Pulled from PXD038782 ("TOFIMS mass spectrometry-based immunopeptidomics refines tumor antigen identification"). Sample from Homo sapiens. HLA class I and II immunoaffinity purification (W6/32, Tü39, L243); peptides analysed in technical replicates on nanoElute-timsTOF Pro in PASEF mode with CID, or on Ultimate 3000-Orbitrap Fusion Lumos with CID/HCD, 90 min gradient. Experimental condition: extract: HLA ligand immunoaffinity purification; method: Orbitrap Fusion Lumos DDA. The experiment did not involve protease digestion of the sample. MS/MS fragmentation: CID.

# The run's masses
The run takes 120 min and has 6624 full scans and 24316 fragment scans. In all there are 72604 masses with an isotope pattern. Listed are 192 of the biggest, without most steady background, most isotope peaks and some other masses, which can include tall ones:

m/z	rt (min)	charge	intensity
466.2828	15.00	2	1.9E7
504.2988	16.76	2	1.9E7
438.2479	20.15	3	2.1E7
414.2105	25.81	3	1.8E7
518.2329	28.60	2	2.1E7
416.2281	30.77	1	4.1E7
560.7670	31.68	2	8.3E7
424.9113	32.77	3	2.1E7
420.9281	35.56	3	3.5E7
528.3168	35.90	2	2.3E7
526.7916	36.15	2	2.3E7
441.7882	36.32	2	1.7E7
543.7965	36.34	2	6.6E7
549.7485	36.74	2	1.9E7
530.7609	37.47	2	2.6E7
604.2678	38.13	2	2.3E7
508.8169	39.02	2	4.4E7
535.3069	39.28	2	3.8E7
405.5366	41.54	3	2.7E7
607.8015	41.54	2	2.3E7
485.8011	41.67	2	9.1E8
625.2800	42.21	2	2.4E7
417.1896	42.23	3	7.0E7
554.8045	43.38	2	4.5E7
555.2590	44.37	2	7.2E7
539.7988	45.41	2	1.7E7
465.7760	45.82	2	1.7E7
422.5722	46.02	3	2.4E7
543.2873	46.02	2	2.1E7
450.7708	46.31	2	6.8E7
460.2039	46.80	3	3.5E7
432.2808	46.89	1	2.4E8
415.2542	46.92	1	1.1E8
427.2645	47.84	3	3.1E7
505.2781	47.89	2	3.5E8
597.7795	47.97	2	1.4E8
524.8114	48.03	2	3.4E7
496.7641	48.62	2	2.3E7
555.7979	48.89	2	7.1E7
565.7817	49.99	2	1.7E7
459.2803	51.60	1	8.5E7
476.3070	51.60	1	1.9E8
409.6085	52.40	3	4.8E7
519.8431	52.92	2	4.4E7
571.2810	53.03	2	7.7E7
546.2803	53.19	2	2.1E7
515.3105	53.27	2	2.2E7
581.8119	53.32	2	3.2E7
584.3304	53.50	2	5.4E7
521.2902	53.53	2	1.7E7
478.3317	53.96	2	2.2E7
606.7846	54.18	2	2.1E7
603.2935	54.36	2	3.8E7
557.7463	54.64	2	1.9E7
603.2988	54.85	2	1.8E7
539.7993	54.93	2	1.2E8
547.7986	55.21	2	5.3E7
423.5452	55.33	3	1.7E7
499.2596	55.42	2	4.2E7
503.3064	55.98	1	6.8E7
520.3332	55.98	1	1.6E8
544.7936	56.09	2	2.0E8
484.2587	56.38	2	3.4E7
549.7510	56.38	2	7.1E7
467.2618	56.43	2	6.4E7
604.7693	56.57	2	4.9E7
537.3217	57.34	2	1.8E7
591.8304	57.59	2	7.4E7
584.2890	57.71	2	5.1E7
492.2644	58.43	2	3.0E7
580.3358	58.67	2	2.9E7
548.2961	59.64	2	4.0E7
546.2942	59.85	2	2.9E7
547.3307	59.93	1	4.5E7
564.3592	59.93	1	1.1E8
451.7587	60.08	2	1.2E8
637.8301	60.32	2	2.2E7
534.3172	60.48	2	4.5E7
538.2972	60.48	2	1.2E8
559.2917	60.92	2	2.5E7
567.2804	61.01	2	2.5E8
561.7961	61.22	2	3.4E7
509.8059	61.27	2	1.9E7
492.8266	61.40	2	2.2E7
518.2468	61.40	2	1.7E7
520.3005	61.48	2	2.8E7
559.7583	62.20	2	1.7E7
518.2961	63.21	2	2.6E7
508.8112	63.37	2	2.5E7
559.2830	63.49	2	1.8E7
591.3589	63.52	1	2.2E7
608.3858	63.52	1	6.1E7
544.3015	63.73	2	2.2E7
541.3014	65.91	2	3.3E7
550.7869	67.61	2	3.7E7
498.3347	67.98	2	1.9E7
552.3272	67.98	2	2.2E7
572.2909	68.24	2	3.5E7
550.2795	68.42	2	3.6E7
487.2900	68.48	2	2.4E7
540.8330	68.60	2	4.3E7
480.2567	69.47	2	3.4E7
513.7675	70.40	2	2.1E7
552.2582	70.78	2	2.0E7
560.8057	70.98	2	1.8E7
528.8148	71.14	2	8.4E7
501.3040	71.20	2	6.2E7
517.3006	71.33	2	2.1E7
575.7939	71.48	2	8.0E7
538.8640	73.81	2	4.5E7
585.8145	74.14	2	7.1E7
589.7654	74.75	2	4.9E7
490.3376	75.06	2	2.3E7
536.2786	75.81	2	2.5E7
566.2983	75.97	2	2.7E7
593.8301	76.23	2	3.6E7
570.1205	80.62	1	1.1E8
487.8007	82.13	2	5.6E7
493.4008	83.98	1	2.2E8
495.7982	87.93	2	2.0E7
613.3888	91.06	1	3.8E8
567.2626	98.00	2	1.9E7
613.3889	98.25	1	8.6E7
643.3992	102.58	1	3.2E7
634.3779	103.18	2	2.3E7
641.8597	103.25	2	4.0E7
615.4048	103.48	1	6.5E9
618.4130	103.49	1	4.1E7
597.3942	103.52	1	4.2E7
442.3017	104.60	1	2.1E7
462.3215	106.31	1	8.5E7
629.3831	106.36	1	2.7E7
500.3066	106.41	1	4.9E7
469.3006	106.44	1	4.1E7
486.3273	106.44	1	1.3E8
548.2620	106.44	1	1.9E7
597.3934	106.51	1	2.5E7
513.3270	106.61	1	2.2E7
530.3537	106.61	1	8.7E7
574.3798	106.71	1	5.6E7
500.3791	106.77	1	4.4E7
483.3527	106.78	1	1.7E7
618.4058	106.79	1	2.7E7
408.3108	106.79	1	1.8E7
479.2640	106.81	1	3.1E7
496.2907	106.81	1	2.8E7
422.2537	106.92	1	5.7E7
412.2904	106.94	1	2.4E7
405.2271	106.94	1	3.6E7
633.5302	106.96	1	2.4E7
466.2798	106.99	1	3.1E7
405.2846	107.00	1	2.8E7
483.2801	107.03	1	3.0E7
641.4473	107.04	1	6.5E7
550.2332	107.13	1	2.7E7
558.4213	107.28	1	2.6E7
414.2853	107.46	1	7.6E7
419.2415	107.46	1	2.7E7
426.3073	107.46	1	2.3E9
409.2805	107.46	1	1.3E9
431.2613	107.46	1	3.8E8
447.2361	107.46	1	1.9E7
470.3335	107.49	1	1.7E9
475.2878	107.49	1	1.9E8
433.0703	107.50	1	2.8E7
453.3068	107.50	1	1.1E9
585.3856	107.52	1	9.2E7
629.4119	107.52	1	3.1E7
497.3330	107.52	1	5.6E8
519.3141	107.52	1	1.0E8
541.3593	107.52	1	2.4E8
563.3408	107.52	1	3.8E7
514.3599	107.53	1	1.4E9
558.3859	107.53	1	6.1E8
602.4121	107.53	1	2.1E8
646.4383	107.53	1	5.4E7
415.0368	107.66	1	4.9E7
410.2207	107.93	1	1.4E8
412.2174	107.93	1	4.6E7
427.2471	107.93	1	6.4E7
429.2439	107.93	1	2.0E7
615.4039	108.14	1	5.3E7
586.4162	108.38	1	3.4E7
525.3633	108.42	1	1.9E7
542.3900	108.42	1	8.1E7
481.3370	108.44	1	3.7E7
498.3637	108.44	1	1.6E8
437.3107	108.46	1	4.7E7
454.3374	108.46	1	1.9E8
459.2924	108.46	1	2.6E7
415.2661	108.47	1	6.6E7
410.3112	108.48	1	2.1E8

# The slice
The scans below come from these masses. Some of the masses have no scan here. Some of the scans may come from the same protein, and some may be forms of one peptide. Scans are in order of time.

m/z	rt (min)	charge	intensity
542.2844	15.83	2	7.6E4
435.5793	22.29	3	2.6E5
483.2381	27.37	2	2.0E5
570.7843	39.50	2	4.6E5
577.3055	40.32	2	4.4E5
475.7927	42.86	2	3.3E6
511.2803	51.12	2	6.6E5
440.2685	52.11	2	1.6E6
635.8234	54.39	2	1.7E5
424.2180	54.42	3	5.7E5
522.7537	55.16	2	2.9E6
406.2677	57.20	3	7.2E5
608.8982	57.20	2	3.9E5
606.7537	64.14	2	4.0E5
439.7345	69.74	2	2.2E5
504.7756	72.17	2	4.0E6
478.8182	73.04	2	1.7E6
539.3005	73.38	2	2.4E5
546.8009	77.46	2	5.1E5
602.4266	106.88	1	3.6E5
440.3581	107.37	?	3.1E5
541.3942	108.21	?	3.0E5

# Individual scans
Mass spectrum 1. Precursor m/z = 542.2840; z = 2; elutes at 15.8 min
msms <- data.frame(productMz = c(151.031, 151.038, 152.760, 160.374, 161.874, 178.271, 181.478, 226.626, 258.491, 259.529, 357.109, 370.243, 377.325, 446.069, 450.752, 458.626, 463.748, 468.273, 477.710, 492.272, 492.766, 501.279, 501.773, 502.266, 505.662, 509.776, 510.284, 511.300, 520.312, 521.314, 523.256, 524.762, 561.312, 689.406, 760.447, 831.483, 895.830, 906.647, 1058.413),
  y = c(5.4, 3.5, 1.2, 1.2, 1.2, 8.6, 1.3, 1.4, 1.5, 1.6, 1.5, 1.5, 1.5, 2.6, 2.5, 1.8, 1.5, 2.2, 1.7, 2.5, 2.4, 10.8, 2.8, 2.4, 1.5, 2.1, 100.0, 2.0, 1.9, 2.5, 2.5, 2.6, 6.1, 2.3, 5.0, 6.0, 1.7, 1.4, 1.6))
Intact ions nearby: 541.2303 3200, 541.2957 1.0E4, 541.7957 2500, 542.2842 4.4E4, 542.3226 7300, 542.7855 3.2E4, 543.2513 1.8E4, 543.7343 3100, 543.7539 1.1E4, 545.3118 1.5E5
Leading candidate: RYLQKAASM(+15.99)
Confidence: probable
From: Protein sel-1 homolog 1 (SEL1L, Q9UBV2)
Peak labels: precursor-CH4SO^2 at 510.284; b4 at 561.312; b7 at 831.483; b6 at 760.447; y5 at 523.256; b8-H2O^2 at 450.752; b5 at 689.406

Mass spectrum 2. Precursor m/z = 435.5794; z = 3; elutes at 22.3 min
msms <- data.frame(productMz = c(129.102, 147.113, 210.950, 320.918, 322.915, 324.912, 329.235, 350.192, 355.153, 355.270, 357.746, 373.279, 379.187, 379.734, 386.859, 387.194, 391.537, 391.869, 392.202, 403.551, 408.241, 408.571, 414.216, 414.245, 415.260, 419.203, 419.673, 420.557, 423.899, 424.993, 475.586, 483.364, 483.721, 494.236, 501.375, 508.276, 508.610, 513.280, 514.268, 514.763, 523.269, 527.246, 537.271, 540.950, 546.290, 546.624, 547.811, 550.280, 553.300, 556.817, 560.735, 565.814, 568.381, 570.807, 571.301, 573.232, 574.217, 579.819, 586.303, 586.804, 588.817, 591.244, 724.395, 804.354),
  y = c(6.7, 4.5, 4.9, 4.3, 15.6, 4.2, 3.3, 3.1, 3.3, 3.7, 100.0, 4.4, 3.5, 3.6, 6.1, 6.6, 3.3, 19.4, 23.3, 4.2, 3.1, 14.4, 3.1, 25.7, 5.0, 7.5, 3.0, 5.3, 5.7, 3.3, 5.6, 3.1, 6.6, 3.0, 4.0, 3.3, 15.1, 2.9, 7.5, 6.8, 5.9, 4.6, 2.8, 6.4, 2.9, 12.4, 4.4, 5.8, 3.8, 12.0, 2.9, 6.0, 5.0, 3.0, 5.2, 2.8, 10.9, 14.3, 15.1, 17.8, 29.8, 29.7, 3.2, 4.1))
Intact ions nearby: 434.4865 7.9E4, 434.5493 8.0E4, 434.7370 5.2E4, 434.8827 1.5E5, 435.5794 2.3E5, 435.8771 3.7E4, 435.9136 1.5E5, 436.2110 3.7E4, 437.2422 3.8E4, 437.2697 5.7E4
Leading candidate: KAM(+15.99)EDGGVKLLK
Confidence: secure
From: Vacuolar fusion protein CCZ1 homolog (CCZ1, P86791)
Peak labels: y7^2 at 357.746; y11^2 at 588.817; b5 at 591.244; precursor-CH4SO^3 at 414.245; y11-CH4SO^2 at 556.817; b5-NH3 at 574.217; b10-H2O^2 at 514.268; y1-H2O at 129.102; b10^2 at 523.269; b11-NH3^2 at 571.301; y8^2 at 415.260; b5-CH4SO at 527.246; y1 at 147.113; y3 at 373.279; b8 at 804.354; y4 at 501.375; y10^2 at 553.300; y3-H2O at 355.270; y6^2 at 329.235; y4-H2O at 483.364; b11-H2O^2 at 570.807; b5-H2O at 573.232

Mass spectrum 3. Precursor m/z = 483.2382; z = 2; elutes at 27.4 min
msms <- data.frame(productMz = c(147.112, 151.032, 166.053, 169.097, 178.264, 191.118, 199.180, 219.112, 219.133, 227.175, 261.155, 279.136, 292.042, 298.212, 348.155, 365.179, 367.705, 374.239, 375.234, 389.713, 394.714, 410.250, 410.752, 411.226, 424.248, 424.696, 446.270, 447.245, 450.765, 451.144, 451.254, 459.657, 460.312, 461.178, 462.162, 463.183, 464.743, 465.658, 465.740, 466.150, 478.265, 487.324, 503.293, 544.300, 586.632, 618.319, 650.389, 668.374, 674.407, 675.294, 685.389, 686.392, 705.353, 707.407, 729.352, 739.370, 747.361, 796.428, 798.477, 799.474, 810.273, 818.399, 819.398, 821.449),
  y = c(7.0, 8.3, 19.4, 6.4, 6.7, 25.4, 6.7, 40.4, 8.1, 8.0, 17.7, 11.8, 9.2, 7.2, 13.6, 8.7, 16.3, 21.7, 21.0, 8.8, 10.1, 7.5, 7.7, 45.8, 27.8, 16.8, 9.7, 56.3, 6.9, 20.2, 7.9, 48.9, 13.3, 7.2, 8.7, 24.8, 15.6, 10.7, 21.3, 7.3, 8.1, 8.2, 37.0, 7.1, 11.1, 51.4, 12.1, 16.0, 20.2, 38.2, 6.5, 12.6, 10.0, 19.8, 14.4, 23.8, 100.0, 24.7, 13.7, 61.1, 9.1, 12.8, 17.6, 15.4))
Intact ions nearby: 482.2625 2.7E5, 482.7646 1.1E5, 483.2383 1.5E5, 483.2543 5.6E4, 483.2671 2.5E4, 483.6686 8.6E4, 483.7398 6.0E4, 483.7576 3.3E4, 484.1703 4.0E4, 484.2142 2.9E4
Leading candidate: FAEDGARTV
Confidence: secure
From: Frizzled-1 (FZD1, Q9UP38)
Peak labels: y7 at 747.361; y6 at 618.319; b2 at 219.112; y5 at 503.293; a2 at 191.118; b4 at 463.183; y3 at 375.234; b8^2 at 424.696; y7-H2O at 729.352; b3 at 348.155; y8 at 818.399; y4 at 446.270; y7-H2O^2 at 365.179; y2 at 219.133

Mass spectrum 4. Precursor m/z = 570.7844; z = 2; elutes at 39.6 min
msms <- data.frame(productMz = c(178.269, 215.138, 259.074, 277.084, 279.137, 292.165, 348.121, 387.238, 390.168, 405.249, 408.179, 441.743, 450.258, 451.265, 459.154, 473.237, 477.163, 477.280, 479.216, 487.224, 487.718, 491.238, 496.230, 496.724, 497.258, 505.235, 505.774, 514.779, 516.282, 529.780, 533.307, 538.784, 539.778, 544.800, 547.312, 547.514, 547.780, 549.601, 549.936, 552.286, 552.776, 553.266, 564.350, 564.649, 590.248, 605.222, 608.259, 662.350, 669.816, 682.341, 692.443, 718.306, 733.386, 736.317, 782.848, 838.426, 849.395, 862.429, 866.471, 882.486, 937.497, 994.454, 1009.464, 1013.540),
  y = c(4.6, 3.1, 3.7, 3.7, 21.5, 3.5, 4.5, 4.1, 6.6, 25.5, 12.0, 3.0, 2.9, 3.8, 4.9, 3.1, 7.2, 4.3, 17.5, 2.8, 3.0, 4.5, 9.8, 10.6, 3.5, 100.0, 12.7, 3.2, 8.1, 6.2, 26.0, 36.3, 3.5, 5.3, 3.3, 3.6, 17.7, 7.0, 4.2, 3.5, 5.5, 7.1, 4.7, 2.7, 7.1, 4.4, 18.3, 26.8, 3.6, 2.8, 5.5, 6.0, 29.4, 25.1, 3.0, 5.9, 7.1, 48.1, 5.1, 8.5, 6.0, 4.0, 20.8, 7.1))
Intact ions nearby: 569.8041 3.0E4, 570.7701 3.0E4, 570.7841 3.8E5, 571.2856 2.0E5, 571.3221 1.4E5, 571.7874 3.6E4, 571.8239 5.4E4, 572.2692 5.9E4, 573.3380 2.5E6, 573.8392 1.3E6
Leading candidate: KYIQEAEM(+15.99)L
Confidence: secure
From: Cleavage stimulation factor subunit 1 (CSTF1, Q05048)
Peak labels: b8^2 at 505.235; b7 at 862.429; precursor-CH4SO^2 at 538.784; b6 at 733.386; b5 at 662.350; b4 at 533.307; b3 at 405.249; y6 at 736.317; y2 at 279.137; b8 at 1009.464; y5 at 608.259; y4 at 479.216; y3 at 408.179; b8-NH3^2 at 496.724; b8-H2O^2 at 496.230; b4-NH3 at 516.282; int(EAEM(+15.99)) at 477.163; y5-H2O at 590.248; y7 at 849.395; y3-H2O at 390.168; y6-H2O at 718.306; int(AEM(+15.99)) at 348.121; b3-H2O at 387.238; y8-H2O at 994.454; int(EM(+15.99)) at 277.084; int(EM(+15.99)-H2O) at 259.074; b2 at 292.165; y2-CH4SO at 215.138

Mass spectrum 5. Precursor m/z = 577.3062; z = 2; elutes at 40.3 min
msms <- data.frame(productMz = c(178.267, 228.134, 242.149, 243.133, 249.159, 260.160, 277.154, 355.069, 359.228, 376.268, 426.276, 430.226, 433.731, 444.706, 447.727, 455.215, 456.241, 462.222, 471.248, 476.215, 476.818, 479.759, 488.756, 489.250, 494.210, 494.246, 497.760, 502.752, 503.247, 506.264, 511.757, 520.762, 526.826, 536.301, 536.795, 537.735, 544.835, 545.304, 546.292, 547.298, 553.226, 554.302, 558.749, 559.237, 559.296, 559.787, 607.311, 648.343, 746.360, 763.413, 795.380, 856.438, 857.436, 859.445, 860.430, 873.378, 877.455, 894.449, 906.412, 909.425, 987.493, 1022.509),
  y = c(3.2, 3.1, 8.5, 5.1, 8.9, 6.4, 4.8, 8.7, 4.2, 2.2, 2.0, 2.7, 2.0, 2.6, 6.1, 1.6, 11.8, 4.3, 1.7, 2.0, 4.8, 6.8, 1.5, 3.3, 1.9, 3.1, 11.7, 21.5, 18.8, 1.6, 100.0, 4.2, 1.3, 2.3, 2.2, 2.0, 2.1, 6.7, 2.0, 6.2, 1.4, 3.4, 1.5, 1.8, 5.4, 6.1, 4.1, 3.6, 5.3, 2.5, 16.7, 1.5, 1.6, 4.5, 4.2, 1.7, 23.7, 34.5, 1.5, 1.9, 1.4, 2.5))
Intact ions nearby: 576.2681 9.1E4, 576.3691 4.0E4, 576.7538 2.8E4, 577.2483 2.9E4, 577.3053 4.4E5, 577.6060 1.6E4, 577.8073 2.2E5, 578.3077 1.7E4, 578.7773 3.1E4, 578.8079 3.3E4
Leading candidate: LYNRTM(+15.99)VQL
Confidence: secure
From: Eukaryotic translation initiation factor 3 subunit C-like protein (EIF3CL, B5ME19) (or a close relative)
Peak labels: b8^2 at 511.757; b7 at 894.449; y7 at 877.455; b8-H2O^2 at 502.752; b8-NH3^2 at 503.247; b6 at 795.380; a2 at 249.159; y2-H2O at 242.149; precursor-CH4SO^2 at 545.304; y2 at 260.160; b4 at 547.298; b7^2 at 447.727; y2-NH3 at 243.133; b2 at 277.154; y7-H2O at 859.445; y8^2 at 520.762; y3 at 359.228; y7-NH3 at 860.430; y5 at 607.311; b5 at 648.343; int(VQ) at 228.134; y7-H2O^2 at 430.226; y6 at 763.413; b8 at 1022.509; int(TM(+15.99)VQ) at 476.215; y4 at 506.264

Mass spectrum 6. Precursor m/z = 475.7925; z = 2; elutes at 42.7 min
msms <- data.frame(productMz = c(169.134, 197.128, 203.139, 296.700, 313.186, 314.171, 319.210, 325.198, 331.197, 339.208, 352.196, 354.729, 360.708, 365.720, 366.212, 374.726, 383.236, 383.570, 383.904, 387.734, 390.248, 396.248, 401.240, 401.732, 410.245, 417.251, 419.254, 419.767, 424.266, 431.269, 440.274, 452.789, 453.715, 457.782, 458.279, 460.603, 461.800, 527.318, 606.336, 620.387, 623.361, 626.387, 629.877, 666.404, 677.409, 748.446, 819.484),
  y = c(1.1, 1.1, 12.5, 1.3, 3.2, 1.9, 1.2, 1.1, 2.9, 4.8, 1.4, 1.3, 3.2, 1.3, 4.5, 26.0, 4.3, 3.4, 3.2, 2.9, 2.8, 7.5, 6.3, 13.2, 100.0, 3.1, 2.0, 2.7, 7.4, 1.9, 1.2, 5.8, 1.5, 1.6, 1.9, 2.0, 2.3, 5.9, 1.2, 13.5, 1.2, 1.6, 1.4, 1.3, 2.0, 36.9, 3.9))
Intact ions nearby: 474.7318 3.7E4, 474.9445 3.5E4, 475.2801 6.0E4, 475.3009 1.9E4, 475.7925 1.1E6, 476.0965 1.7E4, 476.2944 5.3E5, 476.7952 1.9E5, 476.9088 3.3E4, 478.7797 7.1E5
Leading candidate: APRVPVQAL
Confidence: secure
From: Ankyrin repeat domain-containing protein 17 (ANKRD17, O75179)
Peak labels: b8^2 at 410.245; b7 at 748.446; b7^2 at 374.726; b6 at 620.387; b8-NH3^2 at 401.732; y2 at 203.139; b4 at 424.266; b8-H2O^2 at 401.240; y5 at 527.318; b7-NH3^2 at 366.212; y7-NH3^2 at 383.236; b8 at 819.484; y3-H2O at 313.186; y3 at 331.197; int(PRVPVQ) at 677.409; y3-NH3 at 314.171; y6 at 626.387; b7-H2O^2 at 365.720; y8^2 at 440.274; int(VP) at 197.128; b3 at 325.198; int(VP-CO) at 169.134

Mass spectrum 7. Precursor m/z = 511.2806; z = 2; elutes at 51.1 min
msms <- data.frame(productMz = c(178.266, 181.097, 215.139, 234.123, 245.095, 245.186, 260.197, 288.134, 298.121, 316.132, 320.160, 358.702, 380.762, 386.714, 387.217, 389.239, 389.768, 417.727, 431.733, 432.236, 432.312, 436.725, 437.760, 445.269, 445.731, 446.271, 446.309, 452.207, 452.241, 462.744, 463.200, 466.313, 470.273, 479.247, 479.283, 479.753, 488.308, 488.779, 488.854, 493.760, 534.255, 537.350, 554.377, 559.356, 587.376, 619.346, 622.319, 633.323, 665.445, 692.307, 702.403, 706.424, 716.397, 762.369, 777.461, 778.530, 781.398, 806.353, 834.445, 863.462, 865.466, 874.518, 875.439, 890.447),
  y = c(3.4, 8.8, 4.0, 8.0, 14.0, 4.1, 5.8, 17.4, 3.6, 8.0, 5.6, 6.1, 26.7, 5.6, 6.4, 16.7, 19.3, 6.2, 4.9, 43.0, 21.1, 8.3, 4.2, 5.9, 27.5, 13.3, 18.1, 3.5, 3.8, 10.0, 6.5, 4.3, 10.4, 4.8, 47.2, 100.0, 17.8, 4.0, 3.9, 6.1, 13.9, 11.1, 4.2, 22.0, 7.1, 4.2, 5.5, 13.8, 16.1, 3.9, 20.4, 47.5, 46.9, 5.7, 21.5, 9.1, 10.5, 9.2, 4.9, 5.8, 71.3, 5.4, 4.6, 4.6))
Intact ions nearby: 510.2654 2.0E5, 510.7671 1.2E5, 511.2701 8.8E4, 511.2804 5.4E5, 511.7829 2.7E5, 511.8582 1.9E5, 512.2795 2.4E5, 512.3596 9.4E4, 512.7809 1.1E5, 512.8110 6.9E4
Leading candidate: GVYDVVELK
Confidence: secure
From: Cleavage and polyadenylation specificity factor subunit 7 (CPSF7, Q8N684)
Peak labels: y7 at 865.466; y6 at 702.403; y4 at 488.308; y3 at 389.239; b5 at 534.255; b6 at 633.323; y5 at 587.376; y2 at 260.197; b7 at 762.369; b3 at 320.160

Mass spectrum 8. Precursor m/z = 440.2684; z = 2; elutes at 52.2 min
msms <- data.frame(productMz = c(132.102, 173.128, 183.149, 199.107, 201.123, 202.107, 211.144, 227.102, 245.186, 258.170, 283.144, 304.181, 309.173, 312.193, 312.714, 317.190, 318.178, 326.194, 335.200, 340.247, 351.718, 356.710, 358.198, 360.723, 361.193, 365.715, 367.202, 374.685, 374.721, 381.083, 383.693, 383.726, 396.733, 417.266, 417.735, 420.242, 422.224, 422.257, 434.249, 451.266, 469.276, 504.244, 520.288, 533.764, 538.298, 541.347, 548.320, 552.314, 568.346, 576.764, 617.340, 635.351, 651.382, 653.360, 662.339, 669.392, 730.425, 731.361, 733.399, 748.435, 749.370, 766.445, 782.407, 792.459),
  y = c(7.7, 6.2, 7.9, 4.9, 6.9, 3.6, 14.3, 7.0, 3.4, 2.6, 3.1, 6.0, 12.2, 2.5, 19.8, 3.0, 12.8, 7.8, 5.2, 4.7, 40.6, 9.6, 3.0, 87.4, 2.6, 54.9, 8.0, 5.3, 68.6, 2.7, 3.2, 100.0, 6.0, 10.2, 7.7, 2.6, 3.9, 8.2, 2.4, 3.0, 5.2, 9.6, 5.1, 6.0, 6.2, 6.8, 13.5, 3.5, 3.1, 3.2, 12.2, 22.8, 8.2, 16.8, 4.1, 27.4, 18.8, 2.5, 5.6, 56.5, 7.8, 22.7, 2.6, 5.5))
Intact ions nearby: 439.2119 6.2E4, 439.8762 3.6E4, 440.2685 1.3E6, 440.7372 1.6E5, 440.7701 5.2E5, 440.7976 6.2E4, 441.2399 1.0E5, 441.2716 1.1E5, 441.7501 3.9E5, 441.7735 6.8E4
Leading candidate: LPTVHSII
Confidence: secure
From: Eukaryotic translation initiation factor 3 subunit C-like protein (EIF3CL, B5ME19) (or a close relative)
Peak labels: y7^2 at 383.726; b7^2 at 374.721; b7 at 748.435; b7-H2O^2 at 365.715; y6 at 669.392; b6 at 635.351; y7 at 766.445; b7-H2O at 730.425; b2 at 211.144; b5 at 548.320; b6^2 at 318.178; b6-H2O^2 at 309.173; b6-H2O at 617.340; y6-H2O at 651.382; a2 at 183.149; y6-H2O^2 at 326.194; y1 at 132.102; int(TV) at 201.123; int(TV-CO) at 173.128; y6^2 at 335.200; y4 at 469.276; int(PT) at 199.107; y2 at 245.186; y5 at 568.346; y4-H2O at 451.266; b3 at 312.193

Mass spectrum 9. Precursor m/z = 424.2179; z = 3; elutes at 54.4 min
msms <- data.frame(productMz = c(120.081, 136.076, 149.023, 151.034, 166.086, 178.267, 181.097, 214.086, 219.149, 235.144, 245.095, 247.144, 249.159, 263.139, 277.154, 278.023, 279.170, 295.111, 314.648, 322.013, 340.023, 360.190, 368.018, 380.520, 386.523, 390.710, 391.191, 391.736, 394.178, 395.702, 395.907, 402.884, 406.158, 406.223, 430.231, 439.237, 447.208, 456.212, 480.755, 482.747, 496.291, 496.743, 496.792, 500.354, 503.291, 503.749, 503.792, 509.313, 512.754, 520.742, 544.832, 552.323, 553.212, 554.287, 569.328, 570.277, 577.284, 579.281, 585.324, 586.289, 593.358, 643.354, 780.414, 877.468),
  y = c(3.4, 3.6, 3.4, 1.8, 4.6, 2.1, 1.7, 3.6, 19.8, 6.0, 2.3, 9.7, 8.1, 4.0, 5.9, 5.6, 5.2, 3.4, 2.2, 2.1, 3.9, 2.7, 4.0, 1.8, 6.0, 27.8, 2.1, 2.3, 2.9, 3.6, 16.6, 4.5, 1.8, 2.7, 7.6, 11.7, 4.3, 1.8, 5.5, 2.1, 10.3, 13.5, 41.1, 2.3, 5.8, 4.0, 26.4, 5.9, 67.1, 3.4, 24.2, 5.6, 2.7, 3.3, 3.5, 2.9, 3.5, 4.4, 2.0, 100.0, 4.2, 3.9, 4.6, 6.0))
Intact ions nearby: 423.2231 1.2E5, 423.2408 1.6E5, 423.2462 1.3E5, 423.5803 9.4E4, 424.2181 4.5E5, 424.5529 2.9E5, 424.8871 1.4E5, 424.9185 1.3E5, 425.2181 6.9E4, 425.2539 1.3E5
Leading candidate: VFM(+15.99)PHGLGHFL
Confidence: secure
From: Xaa-Pro dipeptidase (PEPD, P12955)
Peak labels: y10^2 at 586.289; y9^2 at 512.754; y7^2 at 390.710; a2 at 219.149; b9^2 at 496.743; y8^2 at 439.237; b2 at 247.144; y8 at 877.468; y9-CH4SO^2 at 480.755; y2 at 279.170; y7 at 780.414; precursor-CH4SO^3 at 402.884; y6 at 643.354; immonium F at 120.081; int(FM(+15.99)) at 295.111; y10-CH4SO^2 at 554.287; b10^2 at 570.277; b3 at 394.178; int(M(+15.99)P) at 245.095; b5^2 at 314.648

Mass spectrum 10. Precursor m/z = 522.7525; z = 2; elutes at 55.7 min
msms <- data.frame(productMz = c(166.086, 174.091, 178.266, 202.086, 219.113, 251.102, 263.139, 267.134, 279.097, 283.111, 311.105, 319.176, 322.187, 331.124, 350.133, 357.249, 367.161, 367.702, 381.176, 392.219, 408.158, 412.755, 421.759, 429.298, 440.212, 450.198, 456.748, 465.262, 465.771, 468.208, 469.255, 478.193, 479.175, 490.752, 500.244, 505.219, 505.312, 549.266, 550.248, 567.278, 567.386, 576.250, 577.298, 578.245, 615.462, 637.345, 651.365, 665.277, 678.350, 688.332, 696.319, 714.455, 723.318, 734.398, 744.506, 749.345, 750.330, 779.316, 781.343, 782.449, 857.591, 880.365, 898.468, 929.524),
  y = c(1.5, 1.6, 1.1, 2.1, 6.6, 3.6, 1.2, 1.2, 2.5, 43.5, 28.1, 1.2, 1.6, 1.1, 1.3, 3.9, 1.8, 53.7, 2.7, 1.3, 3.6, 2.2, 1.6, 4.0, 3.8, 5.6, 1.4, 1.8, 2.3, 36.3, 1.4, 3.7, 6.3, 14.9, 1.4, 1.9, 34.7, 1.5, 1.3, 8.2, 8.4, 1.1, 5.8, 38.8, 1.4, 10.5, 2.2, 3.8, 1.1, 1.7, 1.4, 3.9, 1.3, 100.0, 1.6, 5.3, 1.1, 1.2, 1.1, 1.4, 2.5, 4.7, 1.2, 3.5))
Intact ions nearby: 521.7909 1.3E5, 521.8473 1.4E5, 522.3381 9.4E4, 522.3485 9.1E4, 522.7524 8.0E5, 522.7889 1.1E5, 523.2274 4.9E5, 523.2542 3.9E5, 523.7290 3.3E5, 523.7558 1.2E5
Leading candidate: M(+15.99)YPPAFRF
Confidence: secure
From: Thromboxane-A synthase (TBXAS1, P24557)
Peak labels: y6 at 734.398; y6^2 at 367.702; a2 at 283.111; b2 at 311.105; precursor-CH4SO^2 at 490.752; y5 at 637.345; int(AF) at 219.113; b7^2 at 440.212; b3 at 408.158; y2 at 322.187; y1 at 166.086; y3 at 469.255; b6 at 723.318; y5^2 at 319.176; b5 at 576.250
Probable co-eluting peptide: SDQFPLPLK (2+), giving b3 at 331.124; y3 at 357.249; b4 at 478.193; y5 at 567.386; b6 at 688.332; y6 at 714.455; b8 at 898.468

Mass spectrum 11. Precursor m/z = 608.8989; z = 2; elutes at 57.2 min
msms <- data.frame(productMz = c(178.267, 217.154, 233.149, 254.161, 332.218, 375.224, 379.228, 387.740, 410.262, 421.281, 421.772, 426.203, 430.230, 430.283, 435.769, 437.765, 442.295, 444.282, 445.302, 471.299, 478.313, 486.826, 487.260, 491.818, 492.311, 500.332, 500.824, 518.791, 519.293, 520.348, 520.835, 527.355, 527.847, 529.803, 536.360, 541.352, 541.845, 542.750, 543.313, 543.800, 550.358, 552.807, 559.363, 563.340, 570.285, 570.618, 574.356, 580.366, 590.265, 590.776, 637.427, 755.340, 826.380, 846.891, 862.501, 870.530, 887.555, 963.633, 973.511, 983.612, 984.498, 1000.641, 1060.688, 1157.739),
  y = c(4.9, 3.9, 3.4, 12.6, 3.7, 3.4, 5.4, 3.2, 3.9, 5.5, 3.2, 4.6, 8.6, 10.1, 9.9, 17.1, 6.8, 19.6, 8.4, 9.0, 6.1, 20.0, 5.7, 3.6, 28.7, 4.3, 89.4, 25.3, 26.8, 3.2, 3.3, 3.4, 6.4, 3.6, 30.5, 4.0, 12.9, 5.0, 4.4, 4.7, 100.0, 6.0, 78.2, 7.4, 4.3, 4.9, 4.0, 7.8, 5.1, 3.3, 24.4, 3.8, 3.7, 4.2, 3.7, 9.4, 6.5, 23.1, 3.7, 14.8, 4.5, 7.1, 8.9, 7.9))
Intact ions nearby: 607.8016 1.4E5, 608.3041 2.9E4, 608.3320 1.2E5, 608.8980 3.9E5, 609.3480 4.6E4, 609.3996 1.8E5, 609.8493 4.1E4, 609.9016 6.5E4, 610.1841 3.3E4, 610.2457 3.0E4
Leading candidate: RPRGLPPLLVV
Confidence: secure
From: Tectonic-1 (TCTN1, Q2MV58)
Peak labels: b10^2 at 550.358; b9^2 at 500.824; b9-NH3^2 at 492.311; y6 at 637.427; y9 at 963.633; b8^2 at 444.282; b9-NH3 at 983.612; b10-NH3^2 at 541.845; b2 at 254.161; b8-NH3^2 at 435.769; b8-NH3 at 870.530; y10 at 1060.688; b5 at 580.366; b5-NH3 at 563.340; b9 at 1000.641; b8 at 887.555; int(LPPL) at 421.281; b7-NH3^2 at 379.228; b10-H2O^2 at 541.352; y2 at 217.154; b3 at 410.262; b9-H2O^2 at 491.818; int(PPLLV) at 520.348; b7^2 at 387.740

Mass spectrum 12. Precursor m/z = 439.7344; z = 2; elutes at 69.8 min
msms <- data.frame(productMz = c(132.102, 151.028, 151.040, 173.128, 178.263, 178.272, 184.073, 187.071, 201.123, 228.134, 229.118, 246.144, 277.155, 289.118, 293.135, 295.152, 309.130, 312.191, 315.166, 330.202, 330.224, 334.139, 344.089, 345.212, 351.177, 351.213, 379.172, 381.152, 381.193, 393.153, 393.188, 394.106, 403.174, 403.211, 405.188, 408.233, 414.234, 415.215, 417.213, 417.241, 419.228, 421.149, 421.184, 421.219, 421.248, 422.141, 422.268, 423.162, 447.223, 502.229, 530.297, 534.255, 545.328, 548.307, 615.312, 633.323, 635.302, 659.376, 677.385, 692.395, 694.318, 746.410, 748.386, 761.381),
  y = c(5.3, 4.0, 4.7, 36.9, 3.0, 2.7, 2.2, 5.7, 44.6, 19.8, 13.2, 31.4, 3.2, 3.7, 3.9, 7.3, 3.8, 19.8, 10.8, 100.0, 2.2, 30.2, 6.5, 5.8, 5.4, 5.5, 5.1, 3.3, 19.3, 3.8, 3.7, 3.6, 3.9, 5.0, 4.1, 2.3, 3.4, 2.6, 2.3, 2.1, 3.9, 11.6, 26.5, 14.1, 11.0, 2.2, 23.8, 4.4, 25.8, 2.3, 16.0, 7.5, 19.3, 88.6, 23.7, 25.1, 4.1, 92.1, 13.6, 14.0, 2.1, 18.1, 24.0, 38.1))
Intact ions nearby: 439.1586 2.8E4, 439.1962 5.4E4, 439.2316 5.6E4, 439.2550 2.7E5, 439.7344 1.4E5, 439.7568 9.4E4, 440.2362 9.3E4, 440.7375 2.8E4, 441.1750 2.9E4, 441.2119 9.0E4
Leading candidate: DAFISVQV
Confidence: secure
From: CDK5 and ABL1 enzyme substrate 1 (CABLES1, Q8TDN4)
Peak labels: b7 at 761.381; y2 at 246.144; b3 at 334.139; b4 at 447.223; b6 at 633.323; b6-H2O at 615.312; y2-H2O at 228.134; y5 at 545.328; y7-NH3 at 746.410; y6 at 692.395; y2-NH3 at 229.118; int(SVQ) at 315.166; b5 at 534.255; y3 at 345.212; b2 at 187.071; a4 at 419.228; y4-H2O at 414.234; y4-NH3 at 415.215

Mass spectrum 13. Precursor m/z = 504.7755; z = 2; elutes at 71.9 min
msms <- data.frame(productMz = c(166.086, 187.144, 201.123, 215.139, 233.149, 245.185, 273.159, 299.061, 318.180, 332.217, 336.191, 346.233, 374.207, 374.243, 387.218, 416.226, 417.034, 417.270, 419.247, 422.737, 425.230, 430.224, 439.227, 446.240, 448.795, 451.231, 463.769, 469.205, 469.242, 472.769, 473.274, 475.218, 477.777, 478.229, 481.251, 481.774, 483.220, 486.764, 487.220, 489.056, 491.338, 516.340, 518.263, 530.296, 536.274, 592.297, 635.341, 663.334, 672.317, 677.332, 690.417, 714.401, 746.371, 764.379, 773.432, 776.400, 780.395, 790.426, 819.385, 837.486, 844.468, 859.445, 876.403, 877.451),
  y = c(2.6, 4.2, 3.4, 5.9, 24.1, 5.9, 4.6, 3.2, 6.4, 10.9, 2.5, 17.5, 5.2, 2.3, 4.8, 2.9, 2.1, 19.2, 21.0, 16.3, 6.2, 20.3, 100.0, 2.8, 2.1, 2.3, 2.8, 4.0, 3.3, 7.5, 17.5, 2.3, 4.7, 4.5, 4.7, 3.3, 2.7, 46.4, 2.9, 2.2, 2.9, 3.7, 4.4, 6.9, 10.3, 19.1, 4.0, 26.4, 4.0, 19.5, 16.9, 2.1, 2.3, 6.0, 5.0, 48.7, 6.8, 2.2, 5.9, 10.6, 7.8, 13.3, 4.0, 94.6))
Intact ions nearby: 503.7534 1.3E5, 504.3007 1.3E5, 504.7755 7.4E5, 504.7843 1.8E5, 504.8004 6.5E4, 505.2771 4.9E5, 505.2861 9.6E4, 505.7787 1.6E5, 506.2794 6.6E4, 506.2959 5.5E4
Leading candidate: LPYVGM(+15.99)VTI
Confidence: secure
From: Signal peptidase complex catalytic subunit SEC11C (SEC11C, Q9BY50)
Peak labels: b8 at 877.451; b7 at 776.400; y2 at 233.149; b6 at 677.332; b4 at 473.274; y3 at 332.217; y5 at 536.274; b5 at 530.296; y7-H2O at 780.395; y2-H2O at 215.139; b3 at 374.207; y5-H2O at 518.263; y6 at 635.341
Probable co-eluting peptide: IYSEVATLI (2+), giving y2 at 245.185; y3 at 346.233; y4 at 417.270; y5 at 516.340; b5 at 592.297; b6 at 663.334; b7 at 764.379

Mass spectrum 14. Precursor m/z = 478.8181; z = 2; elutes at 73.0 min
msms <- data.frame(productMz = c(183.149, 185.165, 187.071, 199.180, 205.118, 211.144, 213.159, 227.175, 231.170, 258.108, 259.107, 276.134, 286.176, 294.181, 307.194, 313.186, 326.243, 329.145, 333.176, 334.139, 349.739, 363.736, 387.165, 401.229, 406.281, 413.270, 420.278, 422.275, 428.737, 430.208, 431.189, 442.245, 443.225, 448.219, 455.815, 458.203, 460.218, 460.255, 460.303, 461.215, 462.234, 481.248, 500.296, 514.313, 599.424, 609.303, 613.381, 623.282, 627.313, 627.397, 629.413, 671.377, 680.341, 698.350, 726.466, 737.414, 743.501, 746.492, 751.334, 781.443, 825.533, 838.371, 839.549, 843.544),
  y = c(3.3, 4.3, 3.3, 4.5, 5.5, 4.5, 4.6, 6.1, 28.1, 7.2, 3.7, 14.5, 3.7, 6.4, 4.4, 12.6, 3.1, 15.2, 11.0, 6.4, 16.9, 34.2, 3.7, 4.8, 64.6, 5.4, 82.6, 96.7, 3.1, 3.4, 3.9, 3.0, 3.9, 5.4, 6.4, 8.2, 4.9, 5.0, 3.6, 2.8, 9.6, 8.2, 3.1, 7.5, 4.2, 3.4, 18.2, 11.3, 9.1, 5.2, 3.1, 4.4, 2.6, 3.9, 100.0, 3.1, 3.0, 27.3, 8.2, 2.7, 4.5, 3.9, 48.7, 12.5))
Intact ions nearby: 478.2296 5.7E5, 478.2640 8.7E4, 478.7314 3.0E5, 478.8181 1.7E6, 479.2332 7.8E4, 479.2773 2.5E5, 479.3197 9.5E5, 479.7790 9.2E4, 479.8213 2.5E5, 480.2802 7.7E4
Leading candidate: LPFRVLLV
Confidence: secure
From: WD repeat-containing protein 54 (WDR54, Q9H977)
Peak labels: b6 at 726.466; y7^2 at 422.275; b7^2 at 420.278; b7 at 839.549; b6^2 at 363.736; y2 at 231.170; y6 at 746.492; b5 at 613.381; y7 at 843.544; b4 at 514.313; int(LL) at 227.175; int(PFR) at 401.229; y2-H2O at 213.159; int(LL-CO) at 199.180; b2 at 211.144; b5^2 at 307.194; y5 at 599.424; a2 at 183.149; y3-H2O at 326.243; int(PFRV) at 500.296
Probable co-eluting peptide: DAAAFFQSV (2+), giving b2 at 187.071; y2 at 205.118; b3 at 258.108; b4 at 329.145; y3 at 333.176; b6 at 623.282; y5 at 627.313; y6 at 698.350; b8 at 838.371

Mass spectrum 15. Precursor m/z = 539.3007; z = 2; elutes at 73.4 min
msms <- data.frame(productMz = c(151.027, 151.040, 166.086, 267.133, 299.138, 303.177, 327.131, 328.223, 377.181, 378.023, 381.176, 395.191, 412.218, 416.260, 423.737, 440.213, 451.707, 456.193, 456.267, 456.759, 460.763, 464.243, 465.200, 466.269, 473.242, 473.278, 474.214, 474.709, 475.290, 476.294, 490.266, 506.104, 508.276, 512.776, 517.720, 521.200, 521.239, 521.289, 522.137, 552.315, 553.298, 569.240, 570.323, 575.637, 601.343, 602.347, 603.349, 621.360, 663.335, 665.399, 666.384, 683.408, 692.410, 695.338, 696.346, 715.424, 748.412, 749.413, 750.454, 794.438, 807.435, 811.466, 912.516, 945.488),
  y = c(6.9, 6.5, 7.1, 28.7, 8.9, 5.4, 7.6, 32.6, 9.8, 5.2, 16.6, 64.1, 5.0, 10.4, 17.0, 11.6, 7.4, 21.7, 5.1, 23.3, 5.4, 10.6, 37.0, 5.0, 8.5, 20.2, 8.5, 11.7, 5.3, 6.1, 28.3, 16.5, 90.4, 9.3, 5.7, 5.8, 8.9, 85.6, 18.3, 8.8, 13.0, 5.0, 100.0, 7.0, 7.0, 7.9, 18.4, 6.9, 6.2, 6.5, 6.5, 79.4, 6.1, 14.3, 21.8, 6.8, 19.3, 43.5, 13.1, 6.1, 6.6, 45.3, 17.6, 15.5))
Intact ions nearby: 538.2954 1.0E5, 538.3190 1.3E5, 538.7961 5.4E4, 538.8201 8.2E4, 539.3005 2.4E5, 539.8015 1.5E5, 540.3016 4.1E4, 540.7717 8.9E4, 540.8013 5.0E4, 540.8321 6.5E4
Leading candidate: QTNLILQTF
Confidence: secure
From: Programmed cell death protein 10 (PDCD10, Q9BUL8)
Peak labels: b5 at 570.323; y4 at 508.276; b6 at 683.408; y3 at 395.191; b7 at 811.466; y2 at 267.133; y4-H2O at 490.266; y5-H2O at 603.349; b8 at 912.516; b5-NH3 at 553.298; b4-NH3 at 440.213; y3-H2O at 377.181; b5-H2O at 552.315; b3-NH3 at 327.131; y1 at 166.086; y5 at 621.360; b6-H2O at 665.399; b6-NH3 at 666.384; b7-NH3 at 794.438

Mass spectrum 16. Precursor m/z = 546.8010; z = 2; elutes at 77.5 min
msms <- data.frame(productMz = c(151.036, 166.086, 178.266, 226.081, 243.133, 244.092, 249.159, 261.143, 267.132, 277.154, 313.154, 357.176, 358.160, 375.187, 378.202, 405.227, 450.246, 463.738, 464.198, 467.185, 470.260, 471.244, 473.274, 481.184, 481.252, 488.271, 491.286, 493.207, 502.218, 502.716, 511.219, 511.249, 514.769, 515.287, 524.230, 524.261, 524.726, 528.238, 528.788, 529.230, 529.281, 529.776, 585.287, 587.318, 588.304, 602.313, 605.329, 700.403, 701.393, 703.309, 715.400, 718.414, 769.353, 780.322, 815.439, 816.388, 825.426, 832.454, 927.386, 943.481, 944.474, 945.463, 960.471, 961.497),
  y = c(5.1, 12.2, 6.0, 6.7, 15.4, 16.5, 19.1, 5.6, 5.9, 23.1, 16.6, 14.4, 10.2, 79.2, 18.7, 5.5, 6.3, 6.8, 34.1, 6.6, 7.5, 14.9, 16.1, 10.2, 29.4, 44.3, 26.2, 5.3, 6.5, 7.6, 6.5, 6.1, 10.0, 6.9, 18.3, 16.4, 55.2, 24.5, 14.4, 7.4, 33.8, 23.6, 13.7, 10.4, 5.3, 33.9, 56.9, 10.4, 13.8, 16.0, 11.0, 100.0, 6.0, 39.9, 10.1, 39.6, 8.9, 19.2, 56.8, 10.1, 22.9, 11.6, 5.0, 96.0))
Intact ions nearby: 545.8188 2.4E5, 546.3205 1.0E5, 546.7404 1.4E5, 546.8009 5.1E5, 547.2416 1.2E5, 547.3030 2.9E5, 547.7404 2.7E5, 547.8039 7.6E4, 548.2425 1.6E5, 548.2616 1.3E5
Leading candidate: IYTLNLNEL
Confidence: secure
From: Mitogen-activated protein kinase kinase kinase kinase 3 (MAP4K3, Q8IVH8) (or a close relative)
Peak labels: b6 at 718.414; b8 at 961.497; y3 at 375.187; b5 at 605.329; y4 at 488.271; y5 at 602.313; b4 at 491.286; b2 at 277.154; b8-NH3 at 944.474; b7 at 832.454; a2 at 249.159; b3 at 378.202; int(NE) at 244.092; b4-H2O at 473.274; y2-H2O at 243.133; y4-NH3 at 471.244; y3-H2O at 357.176; y5-NH3 at 585.287; y6 at 715.400; b6-H2O at 700.403; b5-H2O at 587.318; y3-NH3 at 358.160; b8-H2O at 943.481; y4-H2O at 470.260; int(NE-H2O) at 226.081; y2 at 261.143; b5-NH3 at 588.304

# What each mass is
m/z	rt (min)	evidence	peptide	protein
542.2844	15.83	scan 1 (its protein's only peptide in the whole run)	RYLQKAASM(+15.99)	SEL1L (rests on one peptide)
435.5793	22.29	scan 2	KAM(+15.99)EDGGVKLLK	CCZ1
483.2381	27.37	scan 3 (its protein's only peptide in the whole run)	FAEDGARTV	FZD1 (rests on one peptide)
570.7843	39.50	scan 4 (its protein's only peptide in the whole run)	KYIQEAEM(+15.99)L	CSTF1 (rests on one peptide)
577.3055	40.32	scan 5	LYNRTM(+15.99)VQL	EIF3CL (or a close relative)
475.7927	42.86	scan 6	APRVPVQAL	ANKRD17
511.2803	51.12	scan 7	GVYDVVELK	CPSF7
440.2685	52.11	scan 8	LPTVHSII	EIF3CL (or a close relative)
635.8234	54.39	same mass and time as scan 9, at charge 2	VFM(+15.99)PHGLGHFL	PEPD
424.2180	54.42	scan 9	VFM(+15.99)PHGLGHFL	PEPD
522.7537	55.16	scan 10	M(+15.99)YPPAFRF	TBXAS1
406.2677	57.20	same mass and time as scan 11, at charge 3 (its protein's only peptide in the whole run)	RPRGLPPLLVV	TCTN1 (rests on one peptide)
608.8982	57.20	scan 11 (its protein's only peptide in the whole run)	RPRGLPPLLVV	TCTN1 (rests on one peptide)
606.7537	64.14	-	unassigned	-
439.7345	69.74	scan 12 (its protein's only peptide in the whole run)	DAFISVQV	CABLES1 (rests on one peptide)
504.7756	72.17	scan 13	LPYVGM(+15.99)VTI	SEC11C
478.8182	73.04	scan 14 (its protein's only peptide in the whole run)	LPFRVLLV	WDR54 (rests on one peptide)
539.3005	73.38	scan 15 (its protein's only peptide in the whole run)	QTNLILQTF	PDCD10 (rests on one peptide)
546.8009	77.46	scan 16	IYTLNLNEL	MAP4K3 (or a close relative)
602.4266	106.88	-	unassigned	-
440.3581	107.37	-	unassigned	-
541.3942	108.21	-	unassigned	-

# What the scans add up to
- Scans 5 and 8: 2 peptides of Eukaryotic translation initiation factor 3 subunit C-like protein (EIF3CL, B5ME19). These scans cover residues 609-617 and 816-823 of its 914 residues. Each could also come from a close relative.